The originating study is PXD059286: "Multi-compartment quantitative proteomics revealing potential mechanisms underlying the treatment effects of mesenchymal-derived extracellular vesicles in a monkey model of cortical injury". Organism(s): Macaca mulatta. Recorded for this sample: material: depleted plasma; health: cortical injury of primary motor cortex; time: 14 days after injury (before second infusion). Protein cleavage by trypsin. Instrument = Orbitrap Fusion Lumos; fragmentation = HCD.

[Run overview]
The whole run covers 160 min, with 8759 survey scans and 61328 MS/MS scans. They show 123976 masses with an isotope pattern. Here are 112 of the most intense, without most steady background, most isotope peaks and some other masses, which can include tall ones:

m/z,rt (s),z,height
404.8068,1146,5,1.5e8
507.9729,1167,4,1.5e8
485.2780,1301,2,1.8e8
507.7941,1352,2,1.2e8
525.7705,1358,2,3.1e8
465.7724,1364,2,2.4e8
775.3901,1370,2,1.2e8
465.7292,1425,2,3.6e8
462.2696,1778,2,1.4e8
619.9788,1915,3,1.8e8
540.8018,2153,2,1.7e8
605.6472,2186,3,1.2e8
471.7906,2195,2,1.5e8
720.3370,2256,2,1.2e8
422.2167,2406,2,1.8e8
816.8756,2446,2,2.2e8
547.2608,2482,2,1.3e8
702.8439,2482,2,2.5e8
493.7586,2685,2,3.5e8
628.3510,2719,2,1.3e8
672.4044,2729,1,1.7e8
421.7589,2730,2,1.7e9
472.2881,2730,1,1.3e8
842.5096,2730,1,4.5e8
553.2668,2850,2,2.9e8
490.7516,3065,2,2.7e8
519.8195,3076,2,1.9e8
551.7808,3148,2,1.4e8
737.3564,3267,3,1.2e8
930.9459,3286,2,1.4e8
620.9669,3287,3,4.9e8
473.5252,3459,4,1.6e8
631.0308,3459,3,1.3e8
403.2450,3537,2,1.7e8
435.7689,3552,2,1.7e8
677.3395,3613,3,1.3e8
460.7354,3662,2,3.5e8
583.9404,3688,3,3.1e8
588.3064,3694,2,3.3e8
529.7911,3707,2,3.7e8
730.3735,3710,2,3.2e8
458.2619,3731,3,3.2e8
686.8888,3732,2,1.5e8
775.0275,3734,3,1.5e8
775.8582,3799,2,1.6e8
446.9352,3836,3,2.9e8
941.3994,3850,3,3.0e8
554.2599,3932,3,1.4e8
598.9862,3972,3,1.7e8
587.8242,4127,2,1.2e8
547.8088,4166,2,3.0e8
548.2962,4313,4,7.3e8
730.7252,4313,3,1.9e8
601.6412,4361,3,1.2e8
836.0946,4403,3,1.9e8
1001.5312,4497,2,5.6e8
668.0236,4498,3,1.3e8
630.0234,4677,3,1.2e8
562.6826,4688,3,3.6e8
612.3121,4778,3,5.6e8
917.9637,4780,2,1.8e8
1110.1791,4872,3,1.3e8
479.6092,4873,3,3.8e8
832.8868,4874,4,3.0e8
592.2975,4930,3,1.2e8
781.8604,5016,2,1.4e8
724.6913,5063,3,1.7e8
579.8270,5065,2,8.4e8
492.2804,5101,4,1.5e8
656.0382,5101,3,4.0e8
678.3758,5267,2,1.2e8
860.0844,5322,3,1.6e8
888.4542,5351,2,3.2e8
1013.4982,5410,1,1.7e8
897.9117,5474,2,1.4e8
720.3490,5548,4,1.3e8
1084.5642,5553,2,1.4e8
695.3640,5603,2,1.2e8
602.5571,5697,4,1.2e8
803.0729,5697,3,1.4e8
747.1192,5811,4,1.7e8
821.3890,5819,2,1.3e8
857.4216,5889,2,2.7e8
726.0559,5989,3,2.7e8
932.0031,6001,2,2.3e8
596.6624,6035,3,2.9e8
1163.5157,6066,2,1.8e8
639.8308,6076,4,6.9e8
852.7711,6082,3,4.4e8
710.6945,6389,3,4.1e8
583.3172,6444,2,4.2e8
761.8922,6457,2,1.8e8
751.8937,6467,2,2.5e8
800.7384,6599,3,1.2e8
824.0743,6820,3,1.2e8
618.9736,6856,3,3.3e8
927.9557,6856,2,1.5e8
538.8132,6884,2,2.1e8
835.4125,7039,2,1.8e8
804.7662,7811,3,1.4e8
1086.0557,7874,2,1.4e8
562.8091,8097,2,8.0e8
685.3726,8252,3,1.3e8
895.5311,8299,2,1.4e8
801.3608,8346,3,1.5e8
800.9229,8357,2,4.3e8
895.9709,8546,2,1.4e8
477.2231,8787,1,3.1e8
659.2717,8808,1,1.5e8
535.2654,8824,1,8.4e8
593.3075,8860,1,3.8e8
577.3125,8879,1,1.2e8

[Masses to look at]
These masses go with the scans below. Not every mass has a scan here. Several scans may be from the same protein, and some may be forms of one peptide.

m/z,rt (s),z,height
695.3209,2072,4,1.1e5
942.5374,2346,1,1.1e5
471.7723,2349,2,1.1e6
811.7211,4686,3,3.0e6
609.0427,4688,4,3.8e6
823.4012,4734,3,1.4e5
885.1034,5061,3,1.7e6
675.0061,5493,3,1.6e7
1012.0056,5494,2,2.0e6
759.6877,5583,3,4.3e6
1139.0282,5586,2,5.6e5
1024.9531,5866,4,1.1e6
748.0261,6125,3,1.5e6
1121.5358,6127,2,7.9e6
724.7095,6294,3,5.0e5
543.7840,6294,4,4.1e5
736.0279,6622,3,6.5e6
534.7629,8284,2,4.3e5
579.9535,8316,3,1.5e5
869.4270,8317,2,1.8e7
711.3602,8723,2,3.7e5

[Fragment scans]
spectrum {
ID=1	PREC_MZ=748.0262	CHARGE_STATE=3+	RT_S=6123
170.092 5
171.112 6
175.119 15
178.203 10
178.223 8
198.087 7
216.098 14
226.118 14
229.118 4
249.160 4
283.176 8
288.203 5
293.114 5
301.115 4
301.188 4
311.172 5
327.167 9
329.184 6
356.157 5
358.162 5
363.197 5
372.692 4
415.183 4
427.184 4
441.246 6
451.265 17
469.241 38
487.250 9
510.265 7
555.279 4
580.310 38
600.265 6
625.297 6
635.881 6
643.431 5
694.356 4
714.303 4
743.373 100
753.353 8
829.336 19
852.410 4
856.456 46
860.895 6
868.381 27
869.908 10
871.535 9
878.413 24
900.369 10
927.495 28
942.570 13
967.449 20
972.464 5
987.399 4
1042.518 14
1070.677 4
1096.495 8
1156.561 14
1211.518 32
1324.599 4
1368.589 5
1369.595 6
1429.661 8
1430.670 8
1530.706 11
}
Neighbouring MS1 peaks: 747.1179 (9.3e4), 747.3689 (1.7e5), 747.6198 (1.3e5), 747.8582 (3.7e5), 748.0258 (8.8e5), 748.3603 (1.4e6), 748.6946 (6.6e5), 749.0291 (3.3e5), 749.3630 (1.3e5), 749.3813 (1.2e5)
Candidates, best first:
* GGTLGTPQTGSENDALYEYLR (99%)
Assignments: 171.112 internal-LG | 175.119 y1 | 198.087 b3-H2O | 216.098 b3 | 226.118 internal-PQ | 288.203 y2 | 293.114 internal-YE | 301.115 internal-NDA | 301.188 a4 | 311.172 b4-H2O | 327.167 internal-TPQ | 329.184 b4 | 451.265 y3 | 469.241 b6-H2O | 487.250 b6 | 580.310 y4 | 600.265 internal-PQTGSE | 694.356 b8-H2O | 743.373 y5 | 856.456 y6 | 869.908 y15-NH3(2+) | 878.413 y15(2+) | 927.495 y7 | 1042.518 y8 | 1156.561 y9 | 1368.589 b15-H2O | 1369.595 b15-NH3 | 1429.661 y12 | 1430.670 y12 13C | 1530.706 y13

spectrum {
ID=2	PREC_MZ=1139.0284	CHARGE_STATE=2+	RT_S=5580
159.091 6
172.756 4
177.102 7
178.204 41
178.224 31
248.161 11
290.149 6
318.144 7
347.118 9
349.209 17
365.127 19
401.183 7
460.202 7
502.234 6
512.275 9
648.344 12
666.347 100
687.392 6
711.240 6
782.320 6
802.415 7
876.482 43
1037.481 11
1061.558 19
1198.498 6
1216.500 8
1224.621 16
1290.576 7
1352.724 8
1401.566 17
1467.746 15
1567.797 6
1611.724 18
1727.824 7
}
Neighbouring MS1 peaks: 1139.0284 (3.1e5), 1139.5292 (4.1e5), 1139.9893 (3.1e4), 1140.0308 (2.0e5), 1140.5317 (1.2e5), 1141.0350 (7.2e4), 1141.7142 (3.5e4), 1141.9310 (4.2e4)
Candidates, best first:
* GFC[+57.0215]WC[+57.0215]VDKYGQPLPGYTTK (99%)
Assignments: 159.091 immonium W | 177.102 a2 | 248.161 y2 | 318.144 internal-PGY | 347.118 b3-H2O | 349.209 y3 | 365.127 b3 | 512.275 y4 | 648.344 y6-H2O | 666.347 y6 | 711.240 b5 | 876.482 y8 | 1061.558 y10 | 1198.498 b9-H2O | 1216.500 b9 | 1224.621 y11 | 1352.724 y12 | 1401.566 b11 | 1467.746 y13 | 1611.724 b13

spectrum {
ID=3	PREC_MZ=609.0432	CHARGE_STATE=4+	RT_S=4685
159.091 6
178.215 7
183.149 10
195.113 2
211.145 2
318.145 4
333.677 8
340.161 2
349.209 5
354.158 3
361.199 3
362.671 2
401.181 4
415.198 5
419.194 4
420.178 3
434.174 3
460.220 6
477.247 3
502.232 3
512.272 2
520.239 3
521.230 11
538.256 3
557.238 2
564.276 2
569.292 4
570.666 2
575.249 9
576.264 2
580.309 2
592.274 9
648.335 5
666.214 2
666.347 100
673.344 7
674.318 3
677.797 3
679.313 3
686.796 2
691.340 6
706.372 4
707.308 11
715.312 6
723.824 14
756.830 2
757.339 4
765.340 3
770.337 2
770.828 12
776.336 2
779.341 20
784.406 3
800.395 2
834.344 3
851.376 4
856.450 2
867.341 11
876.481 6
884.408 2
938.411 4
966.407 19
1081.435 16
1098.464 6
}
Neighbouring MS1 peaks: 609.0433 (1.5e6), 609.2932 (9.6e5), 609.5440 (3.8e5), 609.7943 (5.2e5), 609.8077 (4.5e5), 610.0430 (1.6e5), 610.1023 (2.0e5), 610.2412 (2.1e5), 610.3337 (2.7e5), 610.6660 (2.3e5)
Compared with scan 2, this peptide measures about 156.10 Da heavier. The peaks in common include that scan's y3, y4, y6 and y8. Moved by the same mass: that scan's b3 to 521.230 (b4 here), b5 to 867.341 (b6 here).
Candidates, best first:
* RGFC[+57.0215]WC[+57.0215]VDKYGQPLPGYTTK (99%)
Assignments: 159.091 immonium W | 183.149 internal-PL-CO | 211.145 internal-PL | 318.145 internal-PGY | 333.677 y6(2+) | 349.209 y3 | 354.158 b5(2+) | 361.199 b3 | 419.194 internal-PGYT | 434.174 b6(2+) | 477.247 internal-KYGQ | 512.272 y4 | 520.239 internal-PGYTT | 521.230 b4 | 569.292 y5 | 648.335 y6-H2O | 666.347 y6 | 677.797 b10-H2O(2+) | 679.313 a5 | 686.796 b10(2+) | 707.308 b5 | 715.312 b11(2+) | 770.337 b12-H2O(2+) | 770.828 b12-NH3(2+) | 779.341 b12(2+) | 867.341 b6 | 876.481 y8 | 884.408 b14(2+) | 938.411 a7 | 966.407 b7 | 1081.435 b8

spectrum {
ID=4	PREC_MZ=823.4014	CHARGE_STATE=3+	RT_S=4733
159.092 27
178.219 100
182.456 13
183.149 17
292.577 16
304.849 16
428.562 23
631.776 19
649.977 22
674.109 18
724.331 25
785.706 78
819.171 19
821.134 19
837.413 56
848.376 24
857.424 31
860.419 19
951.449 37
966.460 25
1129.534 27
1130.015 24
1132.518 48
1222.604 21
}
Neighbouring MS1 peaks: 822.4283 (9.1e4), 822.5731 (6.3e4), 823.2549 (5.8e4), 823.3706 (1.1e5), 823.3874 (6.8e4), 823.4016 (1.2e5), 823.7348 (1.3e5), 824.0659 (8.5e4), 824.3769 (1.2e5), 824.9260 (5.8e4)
Candidates, best first:
* LPGGLEPKGELDC[+57.0215]HQLADSFRE (60%)
Assignments: 183.149 a2 | 724.331 y6 | 785.706 y21(3+) | 837.413 y7 | 951.449 y16(2+) | 1129.534 y20(2+)

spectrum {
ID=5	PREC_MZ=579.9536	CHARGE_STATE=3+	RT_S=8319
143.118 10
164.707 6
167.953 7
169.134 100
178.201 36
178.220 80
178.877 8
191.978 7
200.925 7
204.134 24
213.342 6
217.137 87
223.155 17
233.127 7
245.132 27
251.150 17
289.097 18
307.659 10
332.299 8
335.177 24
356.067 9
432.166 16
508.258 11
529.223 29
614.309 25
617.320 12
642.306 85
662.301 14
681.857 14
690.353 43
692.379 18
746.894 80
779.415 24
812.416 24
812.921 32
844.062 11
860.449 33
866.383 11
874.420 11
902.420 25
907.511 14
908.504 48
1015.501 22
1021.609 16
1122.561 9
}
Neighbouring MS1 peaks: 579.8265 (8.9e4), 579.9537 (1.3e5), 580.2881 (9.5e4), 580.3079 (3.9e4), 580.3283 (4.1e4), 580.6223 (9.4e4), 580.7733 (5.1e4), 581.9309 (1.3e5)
Candidates, best first:
* C[+57.0215]RDPLPYIC[+57.0215]QFGIV (90%)
Assignments: 432.166 b3 | 508.258 b8(2+) | 529.223 b4 | 614.309 a5 | 642.306 b5 | 902.420 b7 | 1015.501 b8

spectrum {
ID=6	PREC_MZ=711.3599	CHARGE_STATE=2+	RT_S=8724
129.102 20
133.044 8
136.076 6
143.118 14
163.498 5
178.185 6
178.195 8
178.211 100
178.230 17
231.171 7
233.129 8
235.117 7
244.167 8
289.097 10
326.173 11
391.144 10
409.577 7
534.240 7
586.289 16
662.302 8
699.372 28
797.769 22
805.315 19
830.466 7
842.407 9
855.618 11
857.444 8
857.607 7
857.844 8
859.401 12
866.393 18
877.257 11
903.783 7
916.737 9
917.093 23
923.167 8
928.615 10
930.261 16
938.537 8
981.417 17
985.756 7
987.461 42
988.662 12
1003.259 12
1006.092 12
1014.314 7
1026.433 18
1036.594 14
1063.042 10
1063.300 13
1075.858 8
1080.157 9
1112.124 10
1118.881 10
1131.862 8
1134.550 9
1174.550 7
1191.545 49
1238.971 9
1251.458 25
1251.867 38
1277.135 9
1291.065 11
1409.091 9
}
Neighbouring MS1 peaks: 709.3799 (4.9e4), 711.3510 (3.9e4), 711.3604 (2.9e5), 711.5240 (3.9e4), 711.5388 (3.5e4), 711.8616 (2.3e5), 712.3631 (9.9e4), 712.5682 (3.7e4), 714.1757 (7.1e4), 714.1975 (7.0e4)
Relative to scan 5, this peptide measures about 316.13 Da lighter. Moved by the same mass: that scan's b5 to 326.173 (b3 here), b7 to 586.289 (b5 here), b8 to 699.372 (b6 here).
Candidates, best first:
* DPLPYIC[+57.0215]QFGIV (99%)
Assignments: 133.044 immonium C(cam) | 136.076 immonium Y | 231.171 y2 | 326.173 b3 | 534.240 internal-PYIC[+57.0215] | 586.289 b5 | 662.302 internal-PYIC[+57.0215]Q | 699.372 b6 | 859.401 b7 | 987.461 b8 | 1191.545 b10

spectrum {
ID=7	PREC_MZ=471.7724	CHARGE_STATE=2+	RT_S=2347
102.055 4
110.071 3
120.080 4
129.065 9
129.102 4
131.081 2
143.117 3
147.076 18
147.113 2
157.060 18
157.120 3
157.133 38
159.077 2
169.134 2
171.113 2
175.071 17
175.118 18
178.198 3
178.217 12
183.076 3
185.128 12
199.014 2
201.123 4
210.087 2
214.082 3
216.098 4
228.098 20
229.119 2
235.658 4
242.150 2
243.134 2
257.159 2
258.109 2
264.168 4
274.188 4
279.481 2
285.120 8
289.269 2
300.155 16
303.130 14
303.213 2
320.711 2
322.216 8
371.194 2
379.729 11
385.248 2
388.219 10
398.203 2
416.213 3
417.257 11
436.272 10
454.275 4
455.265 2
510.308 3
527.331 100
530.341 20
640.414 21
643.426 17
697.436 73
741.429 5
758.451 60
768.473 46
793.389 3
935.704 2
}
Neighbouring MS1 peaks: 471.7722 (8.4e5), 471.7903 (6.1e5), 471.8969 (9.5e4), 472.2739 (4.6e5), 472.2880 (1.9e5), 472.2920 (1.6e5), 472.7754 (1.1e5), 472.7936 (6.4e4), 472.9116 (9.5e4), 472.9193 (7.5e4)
Candidates, best first:
* SSAGLGPVVR (99%)
Assignments: 129.065 internal-AG | 131.081 internal-SA-CO | 143.117 internal-GL-CO | 147.076 a2 | 157.060 b2-H2O | 159.077 internal-SA | 171.113 internal-GL | 175.071 b2 | 175.118 y1 | 216.098 internal-SAG | 228.098 b3-H2O | 242.150 internal-AGL | 257.159 y2-NH3 | 264.168 y5(2+) | 274.188 y2 | 285.120 b4-H2O | 303.130 b4 | 320.711 y6(2+) | 388.219 a5 | 398.203 b5-H2O | 416.213 b5 | 510.308 y5-NH3 | 527.331 y5 | 640.414 y6 | 697.436 y7 | 768.473 y8

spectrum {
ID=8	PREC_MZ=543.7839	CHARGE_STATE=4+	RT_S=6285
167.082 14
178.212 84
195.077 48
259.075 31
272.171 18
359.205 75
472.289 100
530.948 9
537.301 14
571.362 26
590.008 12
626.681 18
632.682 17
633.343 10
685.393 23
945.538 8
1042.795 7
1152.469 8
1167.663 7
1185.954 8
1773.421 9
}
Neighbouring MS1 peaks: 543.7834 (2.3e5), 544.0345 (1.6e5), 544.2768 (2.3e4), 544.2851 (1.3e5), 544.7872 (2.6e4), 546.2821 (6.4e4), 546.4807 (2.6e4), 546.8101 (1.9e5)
Candidates, best first:
* EM[+15.9949]EDTLNHLKFLNVLSPR (90%)
Assignments: 259.075 b2-H2O | 272.171 y2 | 359.205 y3 | 472.289 y4 | 571.362 y5 | 632.682 y16(3+) | 685.393 y6 | 945.538 y8

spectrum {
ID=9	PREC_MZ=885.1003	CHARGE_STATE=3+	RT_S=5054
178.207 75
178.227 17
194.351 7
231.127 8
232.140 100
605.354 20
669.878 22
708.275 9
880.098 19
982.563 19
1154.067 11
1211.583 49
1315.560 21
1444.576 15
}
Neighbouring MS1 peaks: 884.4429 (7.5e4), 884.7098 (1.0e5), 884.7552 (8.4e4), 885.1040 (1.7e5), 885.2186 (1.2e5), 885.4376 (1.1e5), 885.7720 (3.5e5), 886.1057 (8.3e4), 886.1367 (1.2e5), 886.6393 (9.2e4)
Candidates, best first:
* C[+57.0215]GSGLRC[+57.0215]QPSPDEARPLQALLDGR (60%)
Assignments: 232.140 y2 | 605.354 y11(2+) | 669.878 y12(2+) | 982.563 y9 | 1154.067 b21(2+) | 1211.583 b22(2+) | 1315.560 b12 | 1444.576 b13

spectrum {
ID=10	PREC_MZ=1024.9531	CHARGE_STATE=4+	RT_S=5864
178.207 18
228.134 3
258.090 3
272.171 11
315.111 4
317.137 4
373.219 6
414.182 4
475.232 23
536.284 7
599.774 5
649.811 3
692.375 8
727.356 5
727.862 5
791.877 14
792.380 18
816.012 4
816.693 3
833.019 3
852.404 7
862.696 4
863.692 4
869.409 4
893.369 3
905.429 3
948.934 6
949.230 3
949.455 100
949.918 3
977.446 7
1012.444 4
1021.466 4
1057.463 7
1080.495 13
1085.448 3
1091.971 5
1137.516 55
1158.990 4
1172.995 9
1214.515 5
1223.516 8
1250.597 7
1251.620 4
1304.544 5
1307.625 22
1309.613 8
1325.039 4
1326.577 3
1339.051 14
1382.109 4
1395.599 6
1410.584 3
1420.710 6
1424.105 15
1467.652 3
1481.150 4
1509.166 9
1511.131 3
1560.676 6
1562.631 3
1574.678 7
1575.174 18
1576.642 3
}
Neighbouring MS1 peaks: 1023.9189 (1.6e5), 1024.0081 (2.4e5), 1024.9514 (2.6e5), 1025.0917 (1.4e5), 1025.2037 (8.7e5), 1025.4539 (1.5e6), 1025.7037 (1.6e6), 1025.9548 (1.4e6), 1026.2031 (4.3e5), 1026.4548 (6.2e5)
Candidates, best first:
* C[+57.0215]RPPVGC[+57.0215]EELVREPGC[+57.0215]GC[+57.0215]C[+57.0215]ATC[+57.0215]ALGLGMPC[+57.0215]GVYTPR (99%)
Assignments: 228.134 internal-GLG | 258.090 internal-PC[+57.0215] | 272.171 y2 | 315.111 internal-PGC[+57.0215] | 317.137 b2 | 373.219 y3 | 414.182 b7(2+) | 475.232 y8(2+) | 536.284 y4 | 599.774 b10(2+) | 692.375 y6 | 727.356 b12(2+) | 727.862 b12(2+) 13C | 791.877 b13(2+) | 792.380 b13(2+) 13C | 816.012 b21(3+) | 852.404 y7 | 948.934 b16(2+) | 949.455 y8 | 977.446 b17(2+) | 1057.463 b18(2+) | 1080.495 y9 | 1085.448 b9 | 1091.971 y20-H2O(2+) | 1137.516 y10 | 1172.995 b20(2+) | 1214.515 b21-H2O(2+) | 1223.516 b21(2+) | 1250.597 y11 | 1307.625 y12 | 1339.051 b23(2+) | 1395.599 b24(2+) | 1420.710 y13 | 1424.105 b25(2+) | 1509.166 b27(2+) | 1574.678 b28(2+) | 1575.174 b28(2+) 13C

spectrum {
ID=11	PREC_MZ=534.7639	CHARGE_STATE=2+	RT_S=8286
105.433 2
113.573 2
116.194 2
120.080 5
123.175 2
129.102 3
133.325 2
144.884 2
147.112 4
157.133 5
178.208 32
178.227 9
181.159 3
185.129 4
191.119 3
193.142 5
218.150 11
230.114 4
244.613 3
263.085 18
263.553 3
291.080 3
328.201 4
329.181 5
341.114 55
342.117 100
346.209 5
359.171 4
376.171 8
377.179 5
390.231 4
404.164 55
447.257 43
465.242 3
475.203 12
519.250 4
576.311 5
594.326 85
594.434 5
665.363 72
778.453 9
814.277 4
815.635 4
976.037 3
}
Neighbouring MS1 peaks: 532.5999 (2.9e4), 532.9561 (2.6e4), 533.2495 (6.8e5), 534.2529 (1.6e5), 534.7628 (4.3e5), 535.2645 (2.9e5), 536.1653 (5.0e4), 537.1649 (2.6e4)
Candidates, best first:
* C[+39.9949]FLAFTQAK (75%)
Assignments: 120.080 immonium F | 129.102 y1-H2O | 147.112 y1 | 157.133 internal-LA-CO | 185.129 internal-LA | 218.150 y2 | 230.114 internal-TQ | 263.085 a2 | 291.080 b2 | 328.201 y3-H2O | 329.181 y3-NH3 | 346.209 y3 | 376.171 a3 | 404.164 b3 | 447.257 y4 | 475.203 b4 | 576.311 y5-H2O | 594.326 y5 | 665.363 y6 | 778.453 y7

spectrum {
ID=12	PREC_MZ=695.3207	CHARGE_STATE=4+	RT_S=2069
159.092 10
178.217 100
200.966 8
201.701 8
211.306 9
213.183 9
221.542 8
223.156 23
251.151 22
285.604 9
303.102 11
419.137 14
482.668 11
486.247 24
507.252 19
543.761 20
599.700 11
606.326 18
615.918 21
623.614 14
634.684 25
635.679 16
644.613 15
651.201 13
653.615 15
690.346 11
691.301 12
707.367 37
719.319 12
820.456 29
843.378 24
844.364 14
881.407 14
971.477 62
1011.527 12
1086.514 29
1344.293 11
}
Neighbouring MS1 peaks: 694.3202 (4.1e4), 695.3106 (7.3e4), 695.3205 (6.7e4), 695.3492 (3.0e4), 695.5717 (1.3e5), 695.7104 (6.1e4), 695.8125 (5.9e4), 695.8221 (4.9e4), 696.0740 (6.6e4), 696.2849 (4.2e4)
Candidates, best first:
* HLGGPC[+57.0215]QAGAHC[+57.0215]SAGHSC[+57.0215]ILTVSGTSR (60%)
Assignments: 223.156 a2 | 251.151 b2 | 507.252 y5 | 606.326 y6 | 615.918 b18(3+) | 653.615 b19(3+) | 690.346 y7-NH3 | 691.301 b20(3+) | 707.367 y7 | 820.456 y8 | 843.378 y25(3+)

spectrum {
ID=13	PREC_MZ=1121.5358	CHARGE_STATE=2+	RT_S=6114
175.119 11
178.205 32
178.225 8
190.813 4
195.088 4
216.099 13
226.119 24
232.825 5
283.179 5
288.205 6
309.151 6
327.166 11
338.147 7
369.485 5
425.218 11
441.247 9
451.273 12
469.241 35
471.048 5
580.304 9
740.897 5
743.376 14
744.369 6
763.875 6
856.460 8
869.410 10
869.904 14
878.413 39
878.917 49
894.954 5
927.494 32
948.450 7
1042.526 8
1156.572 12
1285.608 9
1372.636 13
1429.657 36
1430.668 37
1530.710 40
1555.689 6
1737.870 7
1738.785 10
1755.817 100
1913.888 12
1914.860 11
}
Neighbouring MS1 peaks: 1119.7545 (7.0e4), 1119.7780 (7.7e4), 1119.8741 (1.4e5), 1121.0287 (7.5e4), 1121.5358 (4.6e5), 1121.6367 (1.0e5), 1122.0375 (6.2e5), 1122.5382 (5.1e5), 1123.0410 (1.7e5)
Same neutral mass as scan 1, at another charge and at about the same time. Recurring here: scan 1's y5, y6, y7, y8, y9, y12, y13 and y15(2+).
Candidates, best first:
* GGTLGTPQTGSENDALYEYLR (99%)
Assignments: 175.119 y1 | 216.099 b3 | 226.119 internal-PQ | 288.205 y2 | 327.166 internal-TPQ | 451.273 y3 | 469.241 b6-H2O | 580.304 y4 | 743.376 y5 | 856.460 y6 | 869.410 y15-H2O(2+) | 869.904 y15-NH3(2+) | 878.413 y15(2+) | 878.917 y15(2+) 13C | 927.494 y7 | 948.450 y17-H2O(2+) | 1042.526 y8 | 1156.572 y9 | 1285.608 y10 | 1372.636 y11 | 1429.657 y12 | 1430.668 y12 13C | 1530.710 y13 | 1738.785 y15-NH3 | 1755.817 y15 | 1913.888 y17

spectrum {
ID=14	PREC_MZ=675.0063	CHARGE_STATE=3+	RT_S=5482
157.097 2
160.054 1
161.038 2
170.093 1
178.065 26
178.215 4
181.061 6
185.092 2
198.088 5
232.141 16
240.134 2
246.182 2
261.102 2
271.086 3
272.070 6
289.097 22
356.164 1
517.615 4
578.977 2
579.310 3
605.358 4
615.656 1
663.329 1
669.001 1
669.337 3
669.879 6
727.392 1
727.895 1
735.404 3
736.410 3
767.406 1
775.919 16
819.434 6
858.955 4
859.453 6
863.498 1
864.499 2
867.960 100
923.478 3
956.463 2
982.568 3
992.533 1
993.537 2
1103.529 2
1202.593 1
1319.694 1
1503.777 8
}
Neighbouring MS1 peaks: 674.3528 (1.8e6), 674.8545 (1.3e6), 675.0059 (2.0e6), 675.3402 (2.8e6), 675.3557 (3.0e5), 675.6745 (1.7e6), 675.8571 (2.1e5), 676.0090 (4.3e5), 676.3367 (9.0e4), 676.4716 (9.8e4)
Candidates, best first:
* C[+57.0215]QPSPDEARPLQALLDGR (90%)
Assignments: 157.097 internal-PS-CO | 185.092 internal-PS | 232.141 y2 | 261.102 a2 | 271.086 b2-H2O | 272.070 b2-NH3 | 289.097 b2 | 578.977 y16(3+) | 579.310 y16(3+) 13C | 605.358 y11(2+) | 669.001 precursor-H2O(3+) | 669.337 precursor-NH3(3+) | 669.879 y12(2+) | 727.392 y13(2+) | 727.895 y13(2+) 13C | 767.406 y14-NH3(2+) | 775.919 y14(2+) | 819.434 y15(2+) | 858.955 y16-H2O(2+) | 859.453 y16-NH3(2+) | 867.960 y16(2+) | 923.478 y17-NH3(2+) | 982.568 y9

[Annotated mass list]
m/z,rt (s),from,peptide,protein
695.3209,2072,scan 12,HLGGPC[+57.0215]QAGAHC[+57.0215]SAGHSC[+57.0215]ILTVSGTSR (uncertain),"Progranulin (A0A8J8XAF7), if the peptide is right"
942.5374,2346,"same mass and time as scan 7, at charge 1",SSAGLGPVVR,IGFBP3
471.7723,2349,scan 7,SSAGLGPVVR,IGFBP3
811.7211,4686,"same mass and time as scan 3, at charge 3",RGFC[+57.0215]WC[+57.0215]VDKYGQPLPGYTTK,IGFBP3
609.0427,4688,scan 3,RGFC[+57.0215]WC[+57.0215]VDKYGQPLPGYTTK,IGFBP3
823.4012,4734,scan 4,LPGGLEPKGELDC[+57.0215]HQLADSFRE (uncertain),"IGFBP4, if the peptide is right"
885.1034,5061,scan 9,C[+57.0215]GSGLRC[+57.0215]QPSPDEARPLQALLDGR (uncertain),"IGFBP3, if the peptide is right"
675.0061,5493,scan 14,C[+57.0215]QPSPDEARPLQALLDGR,IGFBP3
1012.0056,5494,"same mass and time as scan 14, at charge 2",C[+57.0215]QPSPDEARPLQALLDGR,IGFBP3
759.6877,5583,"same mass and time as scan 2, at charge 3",GFC[+57.0215]WC[+57.0215]VDKYGQPLPGYTTK,IGFBP3
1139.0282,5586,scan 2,GFC[+57.0215]WC[+57.0215]VDKYGQPLPGYTTK,IGFBP3
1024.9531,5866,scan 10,C[+57.0215]RPPVGC[+57.0215]EELVREPGC[+57.0215]GC[+57.0215]C[+57.0215]ATC[+57.0215]ALGLGMPC[+57.0215]GVYTPR,IGFBP4
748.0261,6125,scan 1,GGTLGTPQTGSENDALYEYLR,CLEC3B
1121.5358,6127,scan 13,GGTLGTPQTGSENDALYEYLR,CLEC3B
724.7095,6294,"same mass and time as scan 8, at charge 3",EM[+15.9949]EDTLNHLKFLNVLSPR,IGFBP3
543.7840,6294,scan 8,EM[+15.9949]EDTLNHLKFLNVLSPR,IGFBP3
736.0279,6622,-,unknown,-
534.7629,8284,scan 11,C[+39.9949]FLAFTQAK (uncertain),"CLEC3B, if the peptide is right"
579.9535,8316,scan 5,C[+57.0215]RDPLPYIC[+57.0215]QFGIV,CLEC3B
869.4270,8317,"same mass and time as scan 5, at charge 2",C[+57.0215]RDPLPYIC[+57.0215]QFGIV,CLEC3B
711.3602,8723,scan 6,DPLPYIC[+57.0215]QFGIV,CLEC3B

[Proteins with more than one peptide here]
- Scans 1, 5, 6 and 13: 3 peptides of C-type lectin domain family 3 member B (CLEC3B, F6T0W5). These scans cover residues 102-122 and 189-202 of its 202 residues. Scan 11 may belong here too.
- Scans 2, 3, 7, 8 and 14: 5 peptides of Insulin-like growth factor-binding protein 3 (IGFBP3, I0FH47). These scans cover residues 30-39, 94-111, 216-233 and 259-278 of its 291 residues. Scan 9 may belong here too.